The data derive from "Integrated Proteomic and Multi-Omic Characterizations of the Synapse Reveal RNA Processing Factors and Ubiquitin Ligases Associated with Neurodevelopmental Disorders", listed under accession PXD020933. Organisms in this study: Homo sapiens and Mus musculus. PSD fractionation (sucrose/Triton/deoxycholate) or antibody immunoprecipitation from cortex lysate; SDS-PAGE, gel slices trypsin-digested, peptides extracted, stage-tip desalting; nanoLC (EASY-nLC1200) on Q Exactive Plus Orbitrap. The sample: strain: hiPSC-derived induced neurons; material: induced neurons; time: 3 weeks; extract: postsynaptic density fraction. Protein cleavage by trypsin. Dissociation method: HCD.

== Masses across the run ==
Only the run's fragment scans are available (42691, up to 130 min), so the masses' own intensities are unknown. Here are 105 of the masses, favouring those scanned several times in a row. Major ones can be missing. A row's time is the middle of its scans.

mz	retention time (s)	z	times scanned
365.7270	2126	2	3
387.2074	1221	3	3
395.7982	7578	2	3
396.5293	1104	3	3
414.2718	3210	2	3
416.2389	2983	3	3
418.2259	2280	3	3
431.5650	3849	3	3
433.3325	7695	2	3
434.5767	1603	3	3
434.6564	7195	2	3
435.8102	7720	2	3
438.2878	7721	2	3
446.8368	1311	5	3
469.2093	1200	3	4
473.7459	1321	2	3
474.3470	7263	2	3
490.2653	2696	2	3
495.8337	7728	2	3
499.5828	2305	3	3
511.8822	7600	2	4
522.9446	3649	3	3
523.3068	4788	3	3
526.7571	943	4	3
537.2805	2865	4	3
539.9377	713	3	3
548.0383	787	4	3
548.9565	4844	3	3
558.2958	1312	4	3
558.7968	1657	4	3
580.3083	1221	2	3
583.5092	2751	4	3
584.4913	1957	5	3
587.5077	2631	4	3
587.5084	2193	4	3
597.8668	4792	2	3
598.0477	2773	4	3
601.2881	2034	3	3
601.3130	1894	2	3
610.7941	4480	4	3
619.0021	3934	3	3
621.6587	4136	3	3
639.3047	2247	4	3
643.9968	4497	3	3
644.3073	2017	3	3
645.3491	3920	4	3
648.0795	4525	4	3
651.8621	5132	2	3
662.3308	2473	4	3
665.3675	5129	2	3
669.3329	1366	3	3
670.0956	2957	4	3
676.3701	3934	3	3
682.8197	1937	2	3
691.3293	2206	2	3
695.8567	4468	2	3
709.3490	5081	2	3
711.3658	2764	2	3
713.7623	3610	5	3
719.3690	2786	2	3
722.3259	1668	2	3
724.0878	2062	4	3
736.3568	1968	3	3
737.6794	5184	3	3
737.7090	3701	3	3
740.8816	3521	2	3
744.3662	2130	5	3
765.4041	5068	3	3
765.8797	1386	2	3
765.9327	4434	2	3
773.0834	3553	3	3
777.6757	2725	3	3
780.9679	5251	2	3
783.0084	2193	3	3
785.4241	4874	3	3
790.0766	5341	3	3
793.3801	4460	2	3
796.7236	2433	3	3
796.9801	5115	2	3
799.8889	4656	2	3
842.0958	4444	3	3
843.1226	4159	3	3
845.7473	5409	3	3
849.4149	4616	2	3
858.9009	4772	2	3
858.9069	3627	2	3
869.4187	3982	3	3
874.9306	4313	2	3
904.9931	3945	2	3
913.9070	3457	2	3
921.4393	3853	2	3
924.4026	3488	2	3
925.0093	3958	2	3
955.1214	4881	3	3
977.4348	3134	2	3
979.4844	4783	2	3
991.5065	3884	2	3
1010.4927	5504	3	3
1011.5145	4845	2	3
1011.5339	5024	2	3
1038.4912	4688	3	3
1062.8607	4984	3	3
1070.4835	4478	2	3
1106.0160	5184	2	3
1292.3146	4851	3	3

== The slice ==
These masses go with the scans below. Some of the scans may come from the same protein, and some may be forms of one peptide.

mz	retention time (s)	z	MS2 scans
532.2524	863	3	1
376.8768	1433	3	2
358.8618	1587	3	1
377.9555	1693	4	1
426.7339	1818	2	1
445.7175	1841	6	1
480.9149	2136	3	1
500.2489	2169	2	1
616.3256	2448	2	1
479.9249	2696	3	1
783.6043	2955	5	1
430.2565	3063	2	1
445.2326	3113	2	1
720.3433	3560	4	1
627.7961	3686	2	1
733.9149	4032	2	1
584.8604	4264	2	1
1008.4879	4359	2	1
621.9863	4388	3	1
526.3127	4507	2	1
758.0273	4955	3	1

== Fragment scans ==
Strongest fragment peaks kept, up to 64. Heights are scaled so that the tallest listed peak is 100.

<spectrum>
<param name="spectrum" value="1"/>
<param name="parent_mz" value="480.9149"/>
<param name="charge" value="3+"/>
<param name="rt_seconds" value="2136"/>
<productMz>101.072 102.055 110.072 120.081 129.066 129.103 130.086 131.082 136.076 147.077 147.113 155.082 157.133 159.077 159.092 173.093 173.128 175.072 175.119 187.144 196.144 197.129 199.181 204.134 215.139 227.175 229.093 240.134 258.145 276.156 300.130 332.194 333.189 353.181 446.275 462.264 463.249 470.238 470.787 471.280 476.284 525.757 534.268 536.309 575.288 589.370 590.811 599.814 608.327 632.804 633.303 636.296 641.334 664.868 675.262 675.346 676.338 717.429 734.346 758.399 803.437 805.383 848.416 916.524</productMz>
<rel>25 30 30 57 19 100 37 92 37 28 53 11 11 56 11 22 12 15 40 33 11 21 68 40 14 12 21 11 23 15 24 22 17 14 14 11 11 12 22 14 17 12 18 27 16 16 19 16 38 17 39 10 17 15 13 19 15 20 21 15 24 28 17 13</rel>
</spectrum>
Marked peaks: {"y(1) +K": 147.113, "y(2) +G": 204.134, "y(6)": 636.296, "y(8)++ +FR": 470.238, "y(9)++ +Q": 534.268, "y(10)++ +L": 590.811, "y(11)++ +T": 641.334, "b(2) +SA": 159.077, "y(1)-H2O": 129.103, "y(1)-NH3": 130.086, "y(9)-NH3++": 525.757, "a(2)": 131.082, "immonium Q": 101.072, "immonium F": 120.081, "immonium Y": 136.076}
Match: SATLQFRPGYDGK with an M+1 precursor
Estimated confidence: 0.99
Other contenders: n/a

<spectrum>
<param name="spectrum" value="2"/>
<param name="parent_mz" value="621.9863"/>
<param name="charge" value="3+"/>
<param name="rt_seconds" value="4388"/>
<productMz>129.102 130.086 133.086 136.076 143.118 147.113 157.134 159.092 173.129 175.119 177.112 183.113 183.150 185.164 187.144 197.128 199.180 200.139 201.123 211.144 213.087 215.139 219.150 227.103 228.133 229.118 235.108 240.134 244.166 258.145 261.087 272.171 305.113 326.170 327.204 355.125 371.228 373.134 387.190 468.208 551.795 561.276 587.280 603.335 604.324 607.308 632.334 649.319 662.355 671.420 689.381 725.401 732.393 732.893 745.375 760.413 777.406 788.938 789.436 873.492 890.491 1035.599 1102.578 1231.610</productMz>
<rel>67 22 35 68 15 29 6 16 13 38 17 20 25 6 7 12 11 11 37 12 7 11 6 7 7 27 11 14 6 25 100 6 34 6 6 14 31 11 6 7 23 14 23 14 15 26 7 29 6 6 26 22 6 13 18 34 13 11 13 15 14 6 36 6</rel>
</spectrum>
Marked peaks: {"y(1) +K": 147.113, "y(5)": 649.319, "y(6) +K": 777.406, "y(7) +I": 890.491, "y(9) +PD": 1102.578, "y(9)++": 551.795, "y(10) +E": 1231.610, "b(2) +LD": 229.118, "y(1)-H2O": 129.102, "y(1)-NH3": 130.086, "y(2)-H2O": 258.145, "y(3)-H2O": 387.190, "y(10)-H2O++": 607.308, "a(2)": 201.123, "int(PDI)": 326.170}
Match: LDFSGIEPDIKPFEEK
Estimated confidence: 0.90
Other contenders: n/a

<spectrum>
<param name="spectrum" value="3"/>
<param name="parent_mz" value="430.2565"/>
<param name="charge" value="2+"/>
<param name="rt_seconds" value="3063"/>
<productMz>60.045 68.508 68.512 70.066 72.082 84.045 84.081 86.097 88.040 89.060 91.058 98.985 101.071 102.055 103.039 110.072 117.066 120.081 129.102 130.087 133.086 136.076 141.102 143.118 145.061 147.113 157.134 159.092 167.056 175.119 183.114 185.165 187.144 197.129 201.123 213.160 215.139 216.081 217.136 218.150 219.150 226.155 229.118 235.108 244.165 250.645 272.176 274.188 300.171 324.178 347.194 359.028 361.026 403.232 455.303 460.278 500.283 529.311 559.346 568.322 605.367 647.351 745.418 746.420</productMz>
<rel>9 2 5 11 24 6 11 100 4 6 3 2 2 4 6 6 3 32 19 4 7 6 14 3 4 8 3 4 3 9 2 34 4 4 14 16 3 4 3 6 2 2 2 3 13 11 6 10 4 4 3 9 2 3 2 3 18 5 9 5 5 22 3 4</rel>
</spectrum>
Marked peaks: {"y(1) +R": 175.119, "y(2) +V": 274.188, "y(3) +E": 403.232, "y(4) +P": 500.283, "y(4)++": 250.645, "y(5) +F": 647.351, "y(5)++": 324.178, "y(6) +V": 746.420, "b(2) +LV": 213.160, "a(2)": 185.165, "int(EV-CO)": 201.123, "int(EV)": 229.118, "immonium P": 70.066, "immonium V": 72.082, "immonium E-H2O": 84.045, "immonium L/I": 86.097, "immonium E": 102.055, "immonium F": 120.081}
Match: LVFPEVR
Estimated confidence: 0.99
Other contenders: n/a

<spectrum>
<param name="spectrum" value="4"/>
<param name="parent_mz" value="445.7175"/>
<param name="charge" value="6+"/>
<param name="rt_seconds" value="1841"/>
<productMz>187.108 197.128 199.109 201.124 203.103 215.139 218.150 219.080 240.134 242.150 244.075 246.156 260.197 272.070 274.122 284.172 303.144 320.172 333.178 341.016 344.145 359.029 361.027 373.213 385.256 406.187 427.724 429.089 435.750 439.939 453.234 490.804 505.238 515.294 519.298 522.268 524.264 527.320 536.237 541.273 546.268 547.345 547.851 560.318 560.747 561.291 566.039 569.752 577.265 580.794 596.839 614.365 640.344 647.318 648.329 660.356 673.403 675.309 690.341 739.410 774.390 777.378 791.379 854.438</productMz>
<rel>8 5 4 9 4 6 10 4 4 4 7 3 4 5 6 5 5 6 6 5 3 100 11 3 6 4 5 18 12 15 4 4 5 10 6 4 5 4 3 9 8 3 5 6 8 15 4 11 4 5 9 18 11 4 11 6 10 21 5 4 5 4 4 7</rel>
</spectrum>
Marked peaks: {"y(2) +HK": 284.172, "y(4) +EQ": 541.273, "y(5) +V": 640.344, "y(6) +V": 739.410, "y(7) +D": 854.438, "y(7)++": 427.724, "y(10)++ +PLK": 596.839, "b(2)-H2O": 272.070}
Match: EC[Carbamidomethyl]TEGEHAEHPTVPLKDVVEQHK
Estimated confidence: 0.90
Other contenders: n/a
Another precursor seems to contribute: YRPEEVDIDAK/3 at m/z 445.56, with y(2) 218.150, b(2) 320.172, y(3) 333.178, b(4) 546.268, y(5) 561.291, y(6) 660.356, b(5) 675.309

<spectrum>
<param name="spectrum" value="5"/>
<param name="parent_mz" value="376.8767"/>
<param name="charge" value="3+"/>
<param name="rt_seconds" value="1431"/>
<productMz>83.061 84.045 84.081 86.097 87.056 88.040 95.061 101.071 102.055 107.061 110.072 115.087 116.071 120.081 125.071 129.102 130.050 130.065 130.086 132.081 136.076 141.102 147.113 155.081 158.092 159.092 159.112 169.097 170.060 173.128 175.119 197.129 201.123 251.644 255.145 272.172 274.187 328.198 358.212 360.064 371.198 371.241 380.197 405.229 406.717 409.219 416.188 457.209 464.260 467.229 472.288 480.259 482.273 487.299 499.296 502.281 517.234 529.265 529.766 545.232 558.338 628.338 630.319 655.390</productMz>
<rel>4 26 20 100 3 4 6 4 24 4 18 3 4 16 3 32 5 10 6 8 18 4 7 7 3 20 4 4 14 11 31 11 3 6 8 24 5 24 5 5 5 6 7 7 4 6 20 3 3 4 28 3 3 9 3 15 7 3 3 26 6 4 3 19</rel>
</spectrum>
Marked peaks: {"y(1) +R": 175.119, "y(2) +P": 272.172, "y(4) +SK": 487.299, "y(5) +A": 558.338, "y(6) +P": 655.390, "y(6)++": 328.198, "y(1)-NH3": 158.092, "y(2)-NH3": 255.145, "prec-NH3+++": 371.198, "immonium K-NH3": 84.081, "immonium L/I": 86.097, "immonium W": 159.092}
Match: WSSIPASKPR
Estimated confidence: 0.99
Other contenders: n/a

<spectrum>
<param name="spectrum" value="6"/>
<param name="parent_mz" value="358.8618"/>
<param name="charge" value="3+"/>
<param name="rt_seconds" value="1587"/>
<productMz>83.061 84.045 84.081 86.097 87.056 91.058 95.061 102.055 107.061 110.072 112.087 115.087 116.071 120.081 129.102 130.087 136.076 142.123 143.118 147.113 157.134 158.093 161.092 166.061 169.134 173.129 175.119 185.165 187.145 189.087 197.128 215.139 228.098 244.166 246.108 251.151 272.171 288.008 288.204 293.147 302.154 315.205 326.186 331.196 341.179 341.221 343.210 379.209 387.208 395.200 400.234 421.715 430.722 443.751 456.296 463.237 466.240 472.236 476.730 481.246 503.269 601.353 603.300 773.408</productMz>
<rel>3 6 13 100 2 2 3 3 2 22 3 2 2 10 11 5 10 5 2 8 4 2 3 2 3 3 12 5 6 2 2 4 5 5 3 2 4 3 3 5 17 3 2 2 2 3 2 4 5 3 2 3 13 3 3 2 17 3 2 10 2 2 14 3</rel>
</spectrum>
Marked peaks: {"y(1) +R": 175.119, "y(3) +FG": 379.209, "y(4) +S": 466.240, "y(5) +H": 603.300, "y(5)++": 302.154, "y(7) +GL": 773.408, "y(7)++": 387.208, "y(8)++ +S": 430.722, "y(9)++ +T": 481.246, "b(2) +IT": 215.139, "y(1)-NH3": 158.093, "y(5)-H2O++": 293.147, "y(8)-H2O++": 421.715, "y(9)-H2O++": 472.236, "b(2)-H2O": 197.128, "b(4)-H2O": 341.179, "a(2)": 187.145, "int(TS-CO)": 161.092, "int(TS)": 189.087, "int(TSG-H2O)": 228.098, "int(TSG)": 246.108, "int(LH)": 251.151, "immonium L/I": 86.097, "immonium H": 110.072, "immonium R-NH3": 112.087, "immonium F": 120.081}
Match: ITSGLHSFGR
Estimated confidence: 0.99
Other contenders: n/a

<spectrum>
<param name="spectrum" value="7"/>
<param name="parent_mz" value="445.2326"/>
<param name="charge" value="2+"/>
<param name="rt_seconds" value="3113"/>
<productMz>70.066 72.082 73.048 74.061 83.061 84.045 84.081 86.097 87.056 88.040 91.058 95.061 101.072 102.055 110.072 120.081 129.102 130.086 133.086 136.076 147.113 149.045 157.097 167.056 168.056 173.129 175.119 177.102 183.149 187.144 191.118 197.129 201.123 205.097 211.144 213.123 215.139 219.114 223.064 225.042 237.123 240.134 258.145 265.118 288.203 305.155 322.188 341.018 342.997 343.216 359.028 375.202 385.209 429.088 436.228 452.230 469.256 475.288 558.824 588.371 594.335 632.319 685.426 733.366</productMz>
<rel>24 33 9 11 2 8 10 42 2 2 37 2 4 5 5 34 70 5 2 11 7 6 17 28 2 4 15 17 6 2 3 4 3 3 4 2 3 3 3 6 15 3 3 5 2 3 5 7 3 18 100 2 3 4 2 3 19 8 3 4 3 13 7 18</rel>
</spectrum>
Marked peaks: {"y(1) +R": 175.119, "y(2) +F": 322.188, "y(3) +F": 469.256, "y(4) +Y": 632.319, "y(5) +T": 733.366, "b(2) +GV": 157.097, "b(3) +T": 258.145, "y(3)-NH3": 452.230, "b(3)-H2O": 240.134, "a(2)": 129.102, "prec-H2O++": 436.228, "immonium V": 72.082, "immonium T": 74.061, "immonium F": 120.081, "immonium Y": 136.076}
Match: GVTYFFR
Estimated confidence: 0.98
Other contenders: n/a

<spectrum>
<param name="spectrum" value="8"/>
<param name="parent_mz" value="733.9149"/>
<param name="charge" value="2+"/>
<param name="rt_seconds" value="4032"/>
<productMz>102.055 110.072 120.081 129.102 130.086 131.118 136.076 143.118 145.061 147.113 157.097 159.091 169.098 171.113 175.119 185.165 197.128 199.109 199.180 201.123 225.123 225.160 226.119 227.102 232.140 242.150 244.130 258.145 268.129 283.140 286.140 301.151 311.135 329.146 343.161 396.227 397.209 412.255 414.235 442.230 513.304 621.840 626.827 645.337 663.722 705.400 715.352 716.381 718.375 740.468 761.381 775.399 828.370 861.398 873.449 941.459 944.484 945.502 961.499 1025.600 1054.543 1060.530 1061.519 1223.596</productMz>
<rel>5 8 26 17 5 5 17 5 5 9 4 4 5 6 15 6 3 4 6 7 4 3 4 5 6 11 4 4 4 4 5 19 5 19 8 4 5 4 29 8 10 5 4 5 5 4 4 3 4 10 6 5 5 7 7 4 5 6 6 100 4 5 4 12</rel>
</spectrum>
Marked peaks: {"y(1) +R": 175.119, "y(6)": 740.468, "y(9) +PST": 1025.600, "y(9)++": 513.304, "b(2) +IG": 171.113, "b(3) +N[Deamidated]": 286.140, "b(4) +G": 343.161, "b(5) +V": 442.230, "y(7)-H2O++": 412.255, "b(3)-H2O": 268.129, "a(2)": 143.118, "a(3)": 258.145, "a(5)": 414.235, "int(GN[Deamidated]GV)": 329.146, "immonium E": 102.055}
Match: IGN[Deamidated]GVPSTPLILER
Estimated confidence: 0.75
Other contenders: something else (prob. 0.25)

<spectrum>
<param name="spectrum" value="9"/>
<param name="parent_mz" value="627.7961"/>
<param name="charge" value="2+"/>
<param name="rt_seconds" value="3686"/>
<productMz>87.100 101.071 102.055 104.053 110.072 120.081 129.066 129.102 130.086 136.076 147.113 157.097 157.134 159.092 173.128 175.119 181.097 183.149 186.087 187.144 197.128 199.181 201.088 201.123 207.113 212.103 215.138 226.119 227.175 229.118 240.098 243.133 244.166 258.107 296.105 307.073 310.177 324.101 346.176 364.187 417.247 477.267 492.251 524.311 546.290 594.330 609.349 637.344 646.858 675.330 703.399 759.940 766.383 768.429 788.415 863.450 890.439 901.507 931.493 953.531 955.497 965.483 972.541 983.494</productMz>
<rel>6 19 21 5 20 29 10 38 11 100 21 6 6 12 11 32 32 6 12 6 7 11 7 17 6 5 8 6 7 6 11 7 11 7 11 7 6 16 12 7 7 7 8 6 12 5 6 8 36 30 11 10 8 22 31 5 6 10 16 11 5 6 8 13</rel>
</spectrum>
Marked peaks: {"y(1) +K": 147.113, "y(2) +Y": 310.177, "y(4) +TI": 524.311, "y(6) +PF": 768.429, "y(7) +Y": 931.493, "b(2) +YC[Carbamidomethyl]": 324.101, "y(1)-H2O": 129.102, "y(1)-NH3": 130.086, "a(2)": 296.105, "int(PFT)": 346.176, "immonium F": 120.081, "immonium Y": 136.076}
Match: YC[Carbamidomethyl]YPFTIYK
Estimated confidence: 0.99
Other contenders: n/a

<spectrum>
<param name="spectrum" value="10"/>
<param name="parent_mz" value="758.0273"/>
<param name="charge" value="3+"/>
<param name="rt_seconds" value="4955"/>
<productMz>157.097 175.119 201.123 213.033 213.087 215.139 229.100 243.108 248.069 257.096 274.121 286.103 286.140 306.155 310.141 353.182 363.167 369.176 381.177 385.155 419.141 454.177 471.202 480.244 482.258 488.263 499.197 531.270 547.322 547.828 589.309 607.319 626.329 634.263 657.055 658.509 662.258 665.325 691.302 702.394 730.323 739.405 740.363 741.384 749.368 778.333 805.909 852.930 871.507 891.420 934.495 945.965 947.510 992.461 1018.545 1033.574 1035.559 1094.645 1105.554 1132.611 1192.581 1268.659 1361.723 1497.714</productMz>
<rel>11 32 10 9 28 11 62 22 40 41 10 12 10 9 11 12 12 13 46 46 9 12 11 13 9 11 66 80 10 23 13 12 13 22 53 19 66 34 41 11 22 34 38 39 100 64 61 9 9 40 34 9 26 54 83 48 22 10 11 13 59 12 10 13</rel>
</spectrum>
Marked peaks: {"y(1) +R": 175.119, "y(4) +PVC[Carbamidomethyl]": 531.270, "y(5) +C[Carbamidomethyl]": 691.302, "y(6) +S": 778.333, "y(7) +L": 891.420, "y(8) +T": 992.461, "y(9) +L": 1105.554, "y(10) +S": 1192.581, "y(11)++ +H": 665.325, "y(13) +PA": 1497.714, "y(13)++": 749.368, "y(14)++ +I": 805.909, "b(2) +C[Pyro-carbamidomethyl]L": 257.096, "b(3) +Q": 385.155, "b(4) +N": 499.197, "b(5) +Y": 662.258, "y(13)-H2O++": 740.363, "a(2)": 229.100, "a(4)": 471.202, "a(5)": 634.263, "int(SL)": 201.123, "int(LT)": 215.139, "int(QN)": 243.108, "int(SC[Carbamidomethyl])": 248.069, "int(PAH)": 306.155, "int(PAHSLT)": 607.319}
Match: C[Pyro-carbamidomethyl]LQNYIPAHSLTLSC[Carbamidomethyl]PVC[Carbamidomethyl]R
Estimated confidence: 0.75
Other contenders: something else (prob. 0.25)

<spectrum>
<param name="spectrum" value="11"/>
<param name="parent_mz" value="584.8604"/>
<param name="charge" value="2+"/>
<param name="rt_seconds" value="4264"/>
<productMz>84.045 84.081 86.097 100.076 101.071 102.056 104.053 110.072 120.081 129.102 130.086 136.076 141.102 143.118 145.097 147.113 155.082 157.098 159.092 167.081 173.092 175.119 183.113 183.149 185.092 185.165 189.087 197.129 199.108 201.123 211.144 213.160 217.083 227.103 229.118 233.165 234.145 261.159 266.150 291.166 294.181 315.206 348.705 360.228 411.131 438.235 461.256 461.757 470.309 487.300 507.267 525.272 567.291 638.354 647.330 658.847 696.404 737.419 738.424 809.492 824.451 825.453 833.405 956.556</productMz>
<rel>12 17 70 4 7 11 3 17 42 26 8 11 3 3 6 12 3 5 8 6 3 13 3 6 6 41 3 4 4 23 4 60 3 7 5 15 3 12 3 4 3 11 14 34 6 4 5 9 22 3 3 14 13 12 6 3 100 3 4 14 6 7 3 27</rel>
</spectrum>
Marked peaks: {"y(1) +R": 175.119, "y(4) +PVV": 470.309, "y(6) +PE": 696.404, "y(6)++": 348.705, "y(7) +L": 809.492, "y(8) +F": 956.556, "b(2) +VL": 213.160, "b(3) +F": 360.228, "a(2)": 185.165, "int(LP-CO)": 183.149, "int(PV)": 197.129, "int(PE-CO)": 199.108, "int(LP)": 211.144, "int(PE)": 227.103, "int(LF-CO)": 233.165, "int(LF)": 261.159, "immonium E-H2O": 84.045, "immonium L/I": 86.097, "immonium E": 102.056, "immonium F": 120.081}
Match: VLFLPEPVVR
Estimated confidence: 0.99
Other contenders: n/a

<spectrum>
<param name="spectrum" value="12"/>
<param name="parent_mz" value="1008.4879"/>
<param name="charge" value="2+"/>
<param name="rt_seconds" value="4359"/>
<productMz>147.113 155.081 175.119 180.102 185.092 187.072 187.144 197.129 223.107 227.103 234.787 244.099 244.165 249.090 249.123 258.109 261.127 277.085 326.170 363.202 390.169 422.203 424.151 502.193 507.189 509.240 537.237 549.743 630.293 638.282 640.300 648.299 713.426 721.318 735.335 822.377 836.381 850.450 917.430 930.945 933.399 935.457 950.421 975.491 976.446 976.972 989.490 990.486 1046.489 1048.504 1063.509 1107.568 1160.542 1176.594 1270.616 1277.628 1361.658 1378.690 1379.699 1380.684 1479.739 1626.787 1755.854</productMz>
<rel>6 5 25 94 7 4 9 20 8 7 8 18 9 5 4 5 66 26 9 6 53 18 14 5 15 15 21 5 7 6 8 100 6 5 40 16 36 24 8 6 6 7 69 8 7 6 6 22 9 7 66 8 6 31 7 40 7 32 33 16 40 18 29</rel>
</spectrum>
Marked peaks: {"y(1) +K": 147.113, "y(3) +GW[Dioxidation]": 422.203, "y(5) +PE": 648.299, "y(6) +S": 735.335, "y(7) +T": 836.381, "y(8) +N": 950.421, "y(9) +L": 1063.509, "y(10) +L": 1176.594, "y(11) +T": 1277.628, "y(12) +T": 1378.690, "y(13) +T": 1479.739, "y(14) +F": 1626.787, "y(15) +E": 1755.854, "b(2) +IM[Oxidation]": 261.127, "b(3) +E": 390.169, "b(4) +F": 537.237, "b(5) +T": 638.282, "y(5)-H2O": 630.293, "y(8)-NH3": 933.399, "y(9)-NH3": 1046.489, "y(12)-NH3": 1361.658, "b(2)-CH4SO": 197.129, "b(3)-CH4SO": 326.170, "b(6)-H2O": 721.318, "b(7)-H2O": 822.377, "b(8)-H2O": 935.457, "a(4)": 509.240, "int(SP)": 185.092, "int(EG)": 187.072, "int(PE)": 227.103, "int(M[Oxidation]E-CO)": 249.090, "int(FT)": 249.123, "int(M[Oxidation]E)": 277.085, "int(M[Oxidation]EF)": 424.151, "int(PEGW[Dioxidation])": 502.193, "y(12) iso1": 1379.699}
Match: IM[Oxidation]EFTTTLLNTSPEGW[Dioxidation]K
Estimated confidence: 0.90
Other contenders: n/a

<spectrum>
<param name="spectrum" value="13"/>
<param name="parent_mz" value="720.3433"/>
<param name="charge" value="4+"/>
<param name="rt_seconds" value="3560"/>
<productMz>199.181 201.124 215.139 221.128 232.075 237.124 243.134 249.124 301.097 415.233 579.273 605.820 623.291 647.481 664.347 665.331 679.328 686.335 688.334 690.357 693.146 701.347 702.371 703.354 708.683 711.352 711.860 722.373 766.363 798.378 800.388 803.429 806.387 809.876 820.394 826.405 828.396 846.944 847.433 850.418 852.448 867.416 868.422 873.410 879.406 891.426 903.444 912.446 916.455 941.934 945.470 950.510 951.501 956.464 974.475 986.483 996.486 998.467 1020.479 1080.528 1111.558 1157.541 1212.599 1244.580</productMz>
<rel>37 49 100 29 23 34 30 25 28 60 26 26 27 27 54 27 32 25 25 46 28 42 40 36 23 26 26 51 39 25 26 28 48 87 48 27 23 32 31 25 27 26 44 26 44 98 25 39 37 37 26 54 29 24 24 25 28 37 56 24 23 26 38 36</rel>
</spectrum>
Marked peaks: {"y(7)": 820.394, "y(8) +A": 891.426, "y(9) +E": 1020.479, "y(10) +H": 1157.541, "y(10)++": 579.273, "y(11) +S": 1244.580, "y(12)++ +I": 679.328, "y(14)++ +SS": 766.363, "y(15)++ +S": 809.876, "y(17)++ +TY": 941.934, "y(23)+++": 879.406, "b(2) +EL": 243.134, "b(7)": 868.422, "b(8) +Q": 996.486, "y(6)-H2O": 701.347, "y(8)-H2O": 873.410, "b(6)-H2O": 664.347, "b(6)-NH3": 665.331, "b(7)-H2O": 850.418, "b(9)-NH3": 1080.528, "a(2)": 215.139, "int(SI)": 201.124, "int(AC[Carbamidomethyl])": 232.075}
Match: ELPRGEWQTYSSSISHEATAC[Carbamidomethyl]VVDR
Estimated confidence: 0.90
Other contenders: n/a

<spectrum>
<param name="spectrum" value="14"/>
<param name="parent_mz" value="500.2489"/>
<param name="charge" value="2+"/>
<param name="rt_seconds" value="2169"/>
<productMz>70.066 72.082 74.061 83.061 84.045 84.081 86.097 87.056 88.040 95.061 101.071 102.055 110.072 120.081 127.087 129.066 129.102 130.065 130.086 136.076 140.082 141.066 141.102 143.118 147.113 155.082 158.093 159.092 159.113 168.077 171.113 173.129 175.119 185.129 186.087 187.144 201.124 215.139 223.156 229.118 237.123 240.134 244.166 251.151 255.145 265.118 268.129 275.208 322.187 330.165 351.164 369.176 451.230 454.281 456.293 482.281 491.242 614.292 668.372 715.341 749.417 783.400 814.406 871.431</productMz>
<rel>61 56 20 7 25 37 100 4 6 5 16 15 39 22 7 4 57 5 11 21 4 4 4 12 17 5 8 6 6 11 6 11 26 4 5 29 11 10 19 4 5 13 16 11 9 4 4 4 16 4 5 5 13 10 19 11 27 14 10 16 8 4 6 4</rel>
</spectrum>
Marked peaks: {"y(1) +R": 175.119, "y(2) +F": 322.187, "y(3) +E": 451.230, "y(4) +Y": 614.292, "y(5) +T": 715.341, "y(6) +V": 814.406, "y(7) +G": 871.431, "b(2) +QG": 186.087, "b(2)-H2O": 168.077, "b(3)-NH3": 268.129, "b(4)-NH3": 369.176, "a(1)": 101.071, "a(2)": 158.093, "prec-H2O++": 491.242, "immonium V": 72.082, "immonium T": 74.061, "immonium E-H2O": 84.045, "immonium E": 102.055, "immonium F": 120.081, "immonium Y": 136.076}
Match: QGVTYEFR
Estimated confidence: 0.99
Other contenders: n/a
Another precursor seems to contribute: TLDPDPAIR/2 at m/z 499.27, with b(2) 215.139, b(3) 330.165, y(4) 456.293, y(6) 668.372, y(7) 783.400

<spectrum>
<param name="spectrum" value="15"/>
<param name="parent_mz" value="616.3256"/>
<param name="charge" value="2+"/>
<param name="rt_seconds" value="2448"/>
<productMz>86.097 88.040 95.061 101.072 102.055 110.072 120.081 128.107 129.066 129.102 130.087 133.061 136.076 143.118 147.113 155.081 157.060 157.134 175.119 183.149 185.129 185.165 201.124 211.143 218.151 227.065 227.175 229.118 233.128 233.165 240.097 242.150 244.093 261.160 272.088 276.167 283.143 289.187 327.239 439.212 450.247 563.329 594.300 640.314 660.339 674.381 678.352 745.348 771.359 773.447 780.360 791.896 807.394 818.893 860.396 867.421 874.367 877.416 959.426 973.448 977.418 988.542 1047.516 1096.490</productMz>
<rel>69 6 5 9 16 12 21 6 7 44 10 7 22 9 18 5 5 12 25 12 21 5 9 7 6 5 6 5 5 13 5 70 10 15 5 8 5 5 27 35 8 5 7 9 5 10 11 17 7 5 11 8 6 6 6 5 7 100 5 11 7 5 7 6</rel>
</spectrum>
Marked peaks: {"y(1) +R": 175.119, "y(4) +YQQ": 594.300, "y(6) +GE": 780.360, "y(7) +P": 877.416, "y(7)++": 439.212, "y(9) +GL": 1047.516, "b(2) +LA": 185.129, "b(3) +G": 242.150, "y(7)-NH3": 860.396, "a(2)": 157.134, "int(AG)": 129.066, "int(PG)": 155.081, "int(LP-CO)": 183.149, "int(LP)": 211.143, "immonium L/I": 86.097, "immonium Q": 101.072, "immonium E": 102.055, "immonium Y": 136.076}
Match: LAGLPGEYQQR
Estimated confidence: 0.99
Other contenders: n/a

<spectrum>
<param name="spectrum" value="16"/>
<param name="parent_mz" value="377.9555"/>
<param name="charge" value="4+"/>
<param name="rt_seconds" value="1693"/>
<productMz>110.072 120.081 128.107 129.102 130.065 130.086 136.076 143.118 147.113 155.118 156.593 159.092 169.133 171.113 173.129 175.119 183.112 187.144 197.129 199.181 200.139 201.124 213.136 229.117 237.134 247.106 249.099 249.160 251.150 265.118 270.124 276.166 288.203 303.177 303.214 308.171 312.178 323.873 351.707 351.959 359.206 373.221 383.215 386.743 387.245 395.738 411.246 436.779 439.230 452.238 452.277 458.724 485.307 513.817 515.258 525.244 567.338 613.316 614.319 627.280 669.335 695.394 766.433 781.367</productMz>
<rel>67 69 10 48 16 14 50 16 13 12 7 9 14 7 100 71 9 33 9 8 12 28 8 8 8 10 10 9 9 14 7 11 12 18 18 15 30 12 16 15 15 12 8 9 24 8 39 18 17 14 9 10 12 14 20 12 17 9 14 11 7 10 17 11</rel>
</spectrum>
Marked peaks: {"y(1) +R": 175.119, "y(2) +H": 312.178, "y(2)++": 156.593, "y(3) +V": 411.246, "y(5) +GV": 567.338, "y(6) +Q": 695.394, "y(7) +A": 766.433, "b(2) +TV": 201.124, "b(2)-H2O": 183.112, "a(2)": 173.129, "immonium H": 110.072, "immonium Y": 136.076}
Match: TVEYLHAQGVVHR
Estimated confidence: 0.99
Other contenders: n/a

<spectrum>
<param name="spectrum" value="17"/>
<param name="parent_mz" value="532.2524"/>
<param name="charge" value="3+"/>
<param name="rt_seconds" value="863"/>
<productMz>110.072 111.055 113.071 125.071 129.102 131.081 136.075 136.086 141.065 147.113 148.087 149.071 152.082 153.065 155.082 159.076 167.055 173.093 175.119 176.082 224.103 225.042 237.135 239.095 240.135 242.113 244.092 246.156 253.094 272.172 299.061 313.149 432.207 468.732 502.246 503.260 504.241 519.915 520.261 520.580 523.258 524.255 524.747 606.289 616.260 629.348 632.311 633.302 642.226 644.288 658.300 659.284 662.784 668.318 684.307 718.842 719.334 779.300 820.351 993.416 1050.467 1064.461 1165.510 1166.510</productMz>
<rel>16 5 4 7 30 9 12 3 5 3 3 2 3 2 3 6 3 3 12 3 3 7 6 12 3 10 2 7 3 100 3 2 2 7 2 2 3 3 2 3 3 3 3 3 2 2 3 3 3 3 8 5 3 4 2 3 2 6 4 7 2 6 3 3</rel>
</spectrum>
Marked peaks: {"y(1) +R": 175.119, "y(2) +P": 272.172, "y(4) +HD": 524.255, "y(9)": 1050.467, "y(12)++ +ATL": 668.318, "y(13)++ +T": 718.842, "b(2) +GT": 159.076, "b(5) +TAT": 432.207, "b(2)-H2O": 141.065, "b(3)-H2O": 242.113, "b(4)-H2O": 313.149, "a(2)": 131.081, "int(TA-H2O)": 155.082, "int(TA)": 173.093, "int(HD)": 253.094, "immonium H": 110.072}
Match: GTTATLHC[Carbamidomethyl]GATHDPR
Estimated confidence: 0.99
Other contenders: n/a

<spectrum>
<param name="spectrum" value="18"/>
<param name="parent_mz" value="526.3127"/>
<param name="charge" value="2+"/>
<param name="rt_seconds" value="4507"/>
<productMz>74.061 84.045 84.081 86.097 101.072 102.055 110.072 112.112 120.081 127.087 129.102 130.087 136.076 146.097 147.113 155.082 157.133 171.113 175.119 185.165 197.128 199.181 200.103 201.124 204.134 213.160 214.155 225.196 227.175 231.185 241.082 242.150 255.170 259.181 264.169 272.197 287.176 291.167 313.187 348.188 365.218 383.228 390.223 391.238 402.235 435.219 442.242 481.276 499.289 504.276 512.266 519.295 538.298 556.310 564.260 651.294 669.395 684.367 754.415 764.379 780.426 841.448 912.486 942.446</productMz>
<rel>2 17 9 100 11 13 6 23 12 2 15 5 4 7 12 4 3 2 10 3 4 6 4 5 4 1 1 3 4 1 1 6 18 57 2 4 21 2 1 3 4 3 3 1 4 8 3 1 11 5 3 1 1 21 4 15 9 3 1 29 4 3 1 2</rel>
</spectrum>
Marked peaks: {"y(1) +K": 147.113, "y(2) +G": 204.134, "y(4) +PT": 402.235, "y(5) +P": 499.289, "y(7) +VA": 669.395, "b(4)": 383.228, "y(1)-H2O": 129.102, "y(1)-NH3": 130.087, "y(3)-H2O": 287.176, "y(5)-H2O": 481.276, "b(4)-H2O": 365.218, "a(1)": 74.061, "a(2)": 171.113, "int(AVA)": 242.150, "immonium K-NH3": 84.081, "immonium L/I": 86.097}
Match: TPLAVAPPTGK
Estimated confidence: 0.99
Other contenders: n/a

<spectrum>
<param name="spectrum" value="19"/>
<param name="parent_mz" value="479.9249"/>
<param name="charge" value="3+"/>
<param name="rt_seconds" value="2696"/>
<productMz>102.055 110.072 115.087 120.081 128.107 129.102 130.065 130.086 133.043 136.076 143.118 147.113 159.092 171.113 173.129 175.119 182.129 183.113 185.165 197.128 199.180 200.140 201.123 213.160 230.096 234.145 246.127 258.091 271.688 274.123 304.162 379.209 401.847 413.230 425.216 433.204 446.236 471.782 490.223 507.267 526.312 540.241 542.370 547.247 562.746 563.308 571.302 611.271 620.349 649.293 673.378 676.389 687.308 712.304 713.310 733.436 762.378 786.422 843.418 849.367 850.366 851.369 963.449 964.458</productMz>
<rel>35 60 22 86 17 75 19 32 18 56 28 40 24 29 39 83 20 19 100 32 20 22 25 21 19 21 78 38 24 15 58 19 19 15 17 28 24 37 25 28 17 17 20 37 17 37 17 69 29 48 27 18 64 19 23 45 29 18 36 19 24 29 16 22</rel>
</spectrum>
Marked peaks: {"y(1) +K": 147.113, "y(2) +S": 234.145, "y(5) +SEI": 563.308, "y(6) +I": 676.389, "y(10)+++": 413.230, "b(5)": 649.293, "b(6) +I": 762.378, "y(1)-H2O": 129.102, "y(1)-NH3": 130.086, "immonium E": 102.055, "immonium Y": 136.076}
Match: AERYEIISEISK
Estimated confidence: 0.90
Other contenders: n/a
Another precursor seems to contribute: QVIIQGFR/2 at m/z 480.79, with y(1) 175.119, y(3) 379.209, y(4) 507.267, y(5) 620.349, y(6) 733.436

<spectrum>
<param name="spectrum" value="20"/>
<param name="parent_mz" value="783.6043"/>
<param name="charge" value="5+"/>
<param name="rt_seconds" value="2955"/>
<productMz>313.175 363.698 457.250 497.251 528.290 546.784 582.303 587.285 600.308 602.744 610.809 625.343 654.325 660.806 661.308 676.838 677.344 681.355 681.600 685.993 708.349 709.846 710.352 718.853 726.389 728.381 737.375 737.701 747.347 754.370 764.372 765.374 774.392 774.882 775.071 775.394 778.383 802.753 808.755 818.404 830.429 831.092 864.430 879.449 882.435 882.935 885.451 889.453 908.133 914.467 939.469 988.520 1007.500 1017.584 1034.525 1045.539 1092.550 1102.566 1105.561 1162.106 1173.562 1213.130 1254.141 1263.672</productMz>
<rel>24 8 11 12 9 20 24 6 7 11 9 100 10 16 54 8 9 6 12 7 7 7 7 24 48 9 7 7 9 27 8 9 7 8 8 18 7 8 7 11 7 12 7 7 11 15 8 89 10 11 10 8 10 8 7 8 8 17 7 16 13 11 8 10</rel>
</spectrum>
Marked peaks: {"y(5)": 457.250, "y(6) +A": 528.290, "y(7) +P": 625.343, "y(7)++": 313.175, "y(8) +T": 726.389, "y(8)++": 363.698, "y(9) +Y": 889.453, "y(10) +V": 988.520, "y(11) +G": 1045.539, "y(12) +G": 1102.566, "y(25)+++": 802.753, "b(9)++": 497.251, "b(10) +V": 1092.550, "b(10)++": 546.784, "b(11)++ +A": 582.303, "b(12)++ +G": 610.809, "b(13)++ +S": 654.325, "b(14)++ +E": 718.853, "b(15)++ +A": 754.370, "b(17)++ +GA": 818.404, "b(18)++ +Q": 882.435, "b(20)++ +LH": 1007.500, "b(22)++ +PV": 1105.561, "b(22)+++": 737.375, "b(23)++ +I": 1162.106, "b(23)+++": 775.071, "b(24)+++ +T": 808.755, "b(7)-H2O": 775.394, "b(14)-H2O++": 709.846, "b(25)-H2O++": 1254.141, "b(14)-H2O++ iso1": 710.352, "b(18)++ iso1": 882.935}
Match: APAPHRYEAVAGSEAGAQLHPVITTQSAGGVYTPAGPGAR with an M+1 precursor
Estimated confidence: 0.98
Other contenders: n/a

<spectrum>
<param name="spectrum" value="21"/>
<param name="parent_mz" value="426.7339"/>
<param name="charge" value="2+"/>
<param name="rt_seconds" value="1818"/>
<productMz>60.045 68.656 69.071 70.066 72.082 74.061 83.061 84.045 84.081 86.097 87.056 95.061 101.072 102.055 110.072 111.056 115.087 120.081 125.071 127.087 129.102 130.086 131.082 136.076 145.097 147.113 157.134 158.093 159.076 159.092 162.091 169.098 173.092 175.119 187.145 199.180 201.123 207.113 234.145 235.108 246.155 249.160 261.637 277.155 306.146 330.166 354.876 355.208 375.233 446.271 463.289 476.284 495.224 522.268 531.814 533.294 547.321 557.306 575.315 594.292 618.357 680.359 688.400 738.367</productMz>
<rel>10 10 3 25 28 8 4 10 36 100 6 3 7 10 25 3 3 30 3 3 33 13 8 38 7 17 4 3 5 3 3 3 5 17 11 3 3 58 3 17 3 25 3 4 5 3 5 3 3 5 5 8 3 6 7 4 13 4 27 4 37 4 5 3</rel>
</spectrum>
Marked peaks: {"y(1) +R": 175.119, "y(3) +IS": 375.233, "y(4) +T": 476.284, "y(5) +A": 547.321, "y(6) +A": 618.357, "b(2) +SF": 235.108, "b(3) +A": 306.146, "y(1)-NH3": 158.093, "a(1)": 60.045, "a(2)": 207.113, "immonium T": 74.061, "immonium L/I": 86.097, "immonium F": 120.081}
Match: SFAATISR
Estimated confidence: 0.99
Other contenders: n/a

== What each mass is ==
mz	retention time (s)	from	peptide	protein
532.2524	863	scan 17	GTTATLHC[Carbamidomethyl]GATHDPR	SDK1
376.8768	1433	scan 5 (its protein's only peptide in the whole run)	WSSIPASKPR	RABL6 (rests on one peptide)
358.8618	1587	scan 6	ITSGLHSFGR	SDK1
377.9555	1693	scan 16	TVEYLHAQGVVHR	RPS6KA3
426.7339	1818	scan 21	SFAATISR	UBR4
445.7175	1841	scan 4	EC[Carbamidomethyl]TEGEHAEHPTVPLKDVVEQHK	TRIM2
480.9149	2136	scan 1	SATLQFRPGYDGK with an M+1 precursor	SDK1
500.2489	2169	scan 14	QGVTYEFR	SDK1
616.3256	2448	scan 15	LAGLPGEYQQR	SDK1
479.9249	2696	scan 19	AERYEIISEISK	DOCK11
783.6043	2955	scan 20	APAPHRYEAVAGSEAGAQLHPVITTQSAGGVYTPAGPGAR with an M+1 precursor	SDK1
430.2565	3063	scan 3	LVFPEVR	SDK1
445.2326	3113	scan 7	GVTYFFR	SDK1
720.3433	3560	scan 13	ELPRGEWQTYSSSISHEATAC[Carbamidomethyl]VVDR	SDK1
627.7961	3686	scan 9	YC[Carbamidomethyl]YPFTIYK	DOCK11
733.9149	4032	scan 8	IGN[Deamidated]GVPSTPLILER (uncertain)	SDK1, if the peptide is right
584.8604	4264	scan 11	VLFLPEPVVR	SDK1
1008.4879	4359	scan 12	IM[Oxidation]EFTTTLLNTSPEGW[Dioxidation]K	PRKDC
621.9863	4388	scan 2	LDFSGIEPDIKPFEEK	DOCK11
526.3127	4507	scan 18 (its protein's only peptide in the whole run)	TPLAVAPPTGK	MBD1 (rests on one peptide)
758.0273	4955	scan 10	C[Pyro-carbamidomethyl]LQNYIPAHSLTLSC[Carbamidomethyl]PVC[Carbamidomethyl]R (uncertain)	TRIM2, if the peptide is right

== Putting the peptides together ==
- Scans 1, 3, 6, 7, 11, 13, 14, 15, 17 and 20: 10 peptides of Protein sidekick-1 (SDK1, Q7Z5N4). These scans cover residues 336-345, 588-602, 810-820, 1085-1097, 1384-1390, 1518-1542, 1755-1764, 1872-1878, 1970-1977 and 2164-2203 of its 2213 residues. Scan 8 may belong here too.
- Scans 2, 9 and 19: 3 peptides of Dedicator of cytokinesis protein 11 (DOCK11, Q5JSL3). These scans cover residues 347-362, 632-640 and 1709-1720 of its 2073 residues.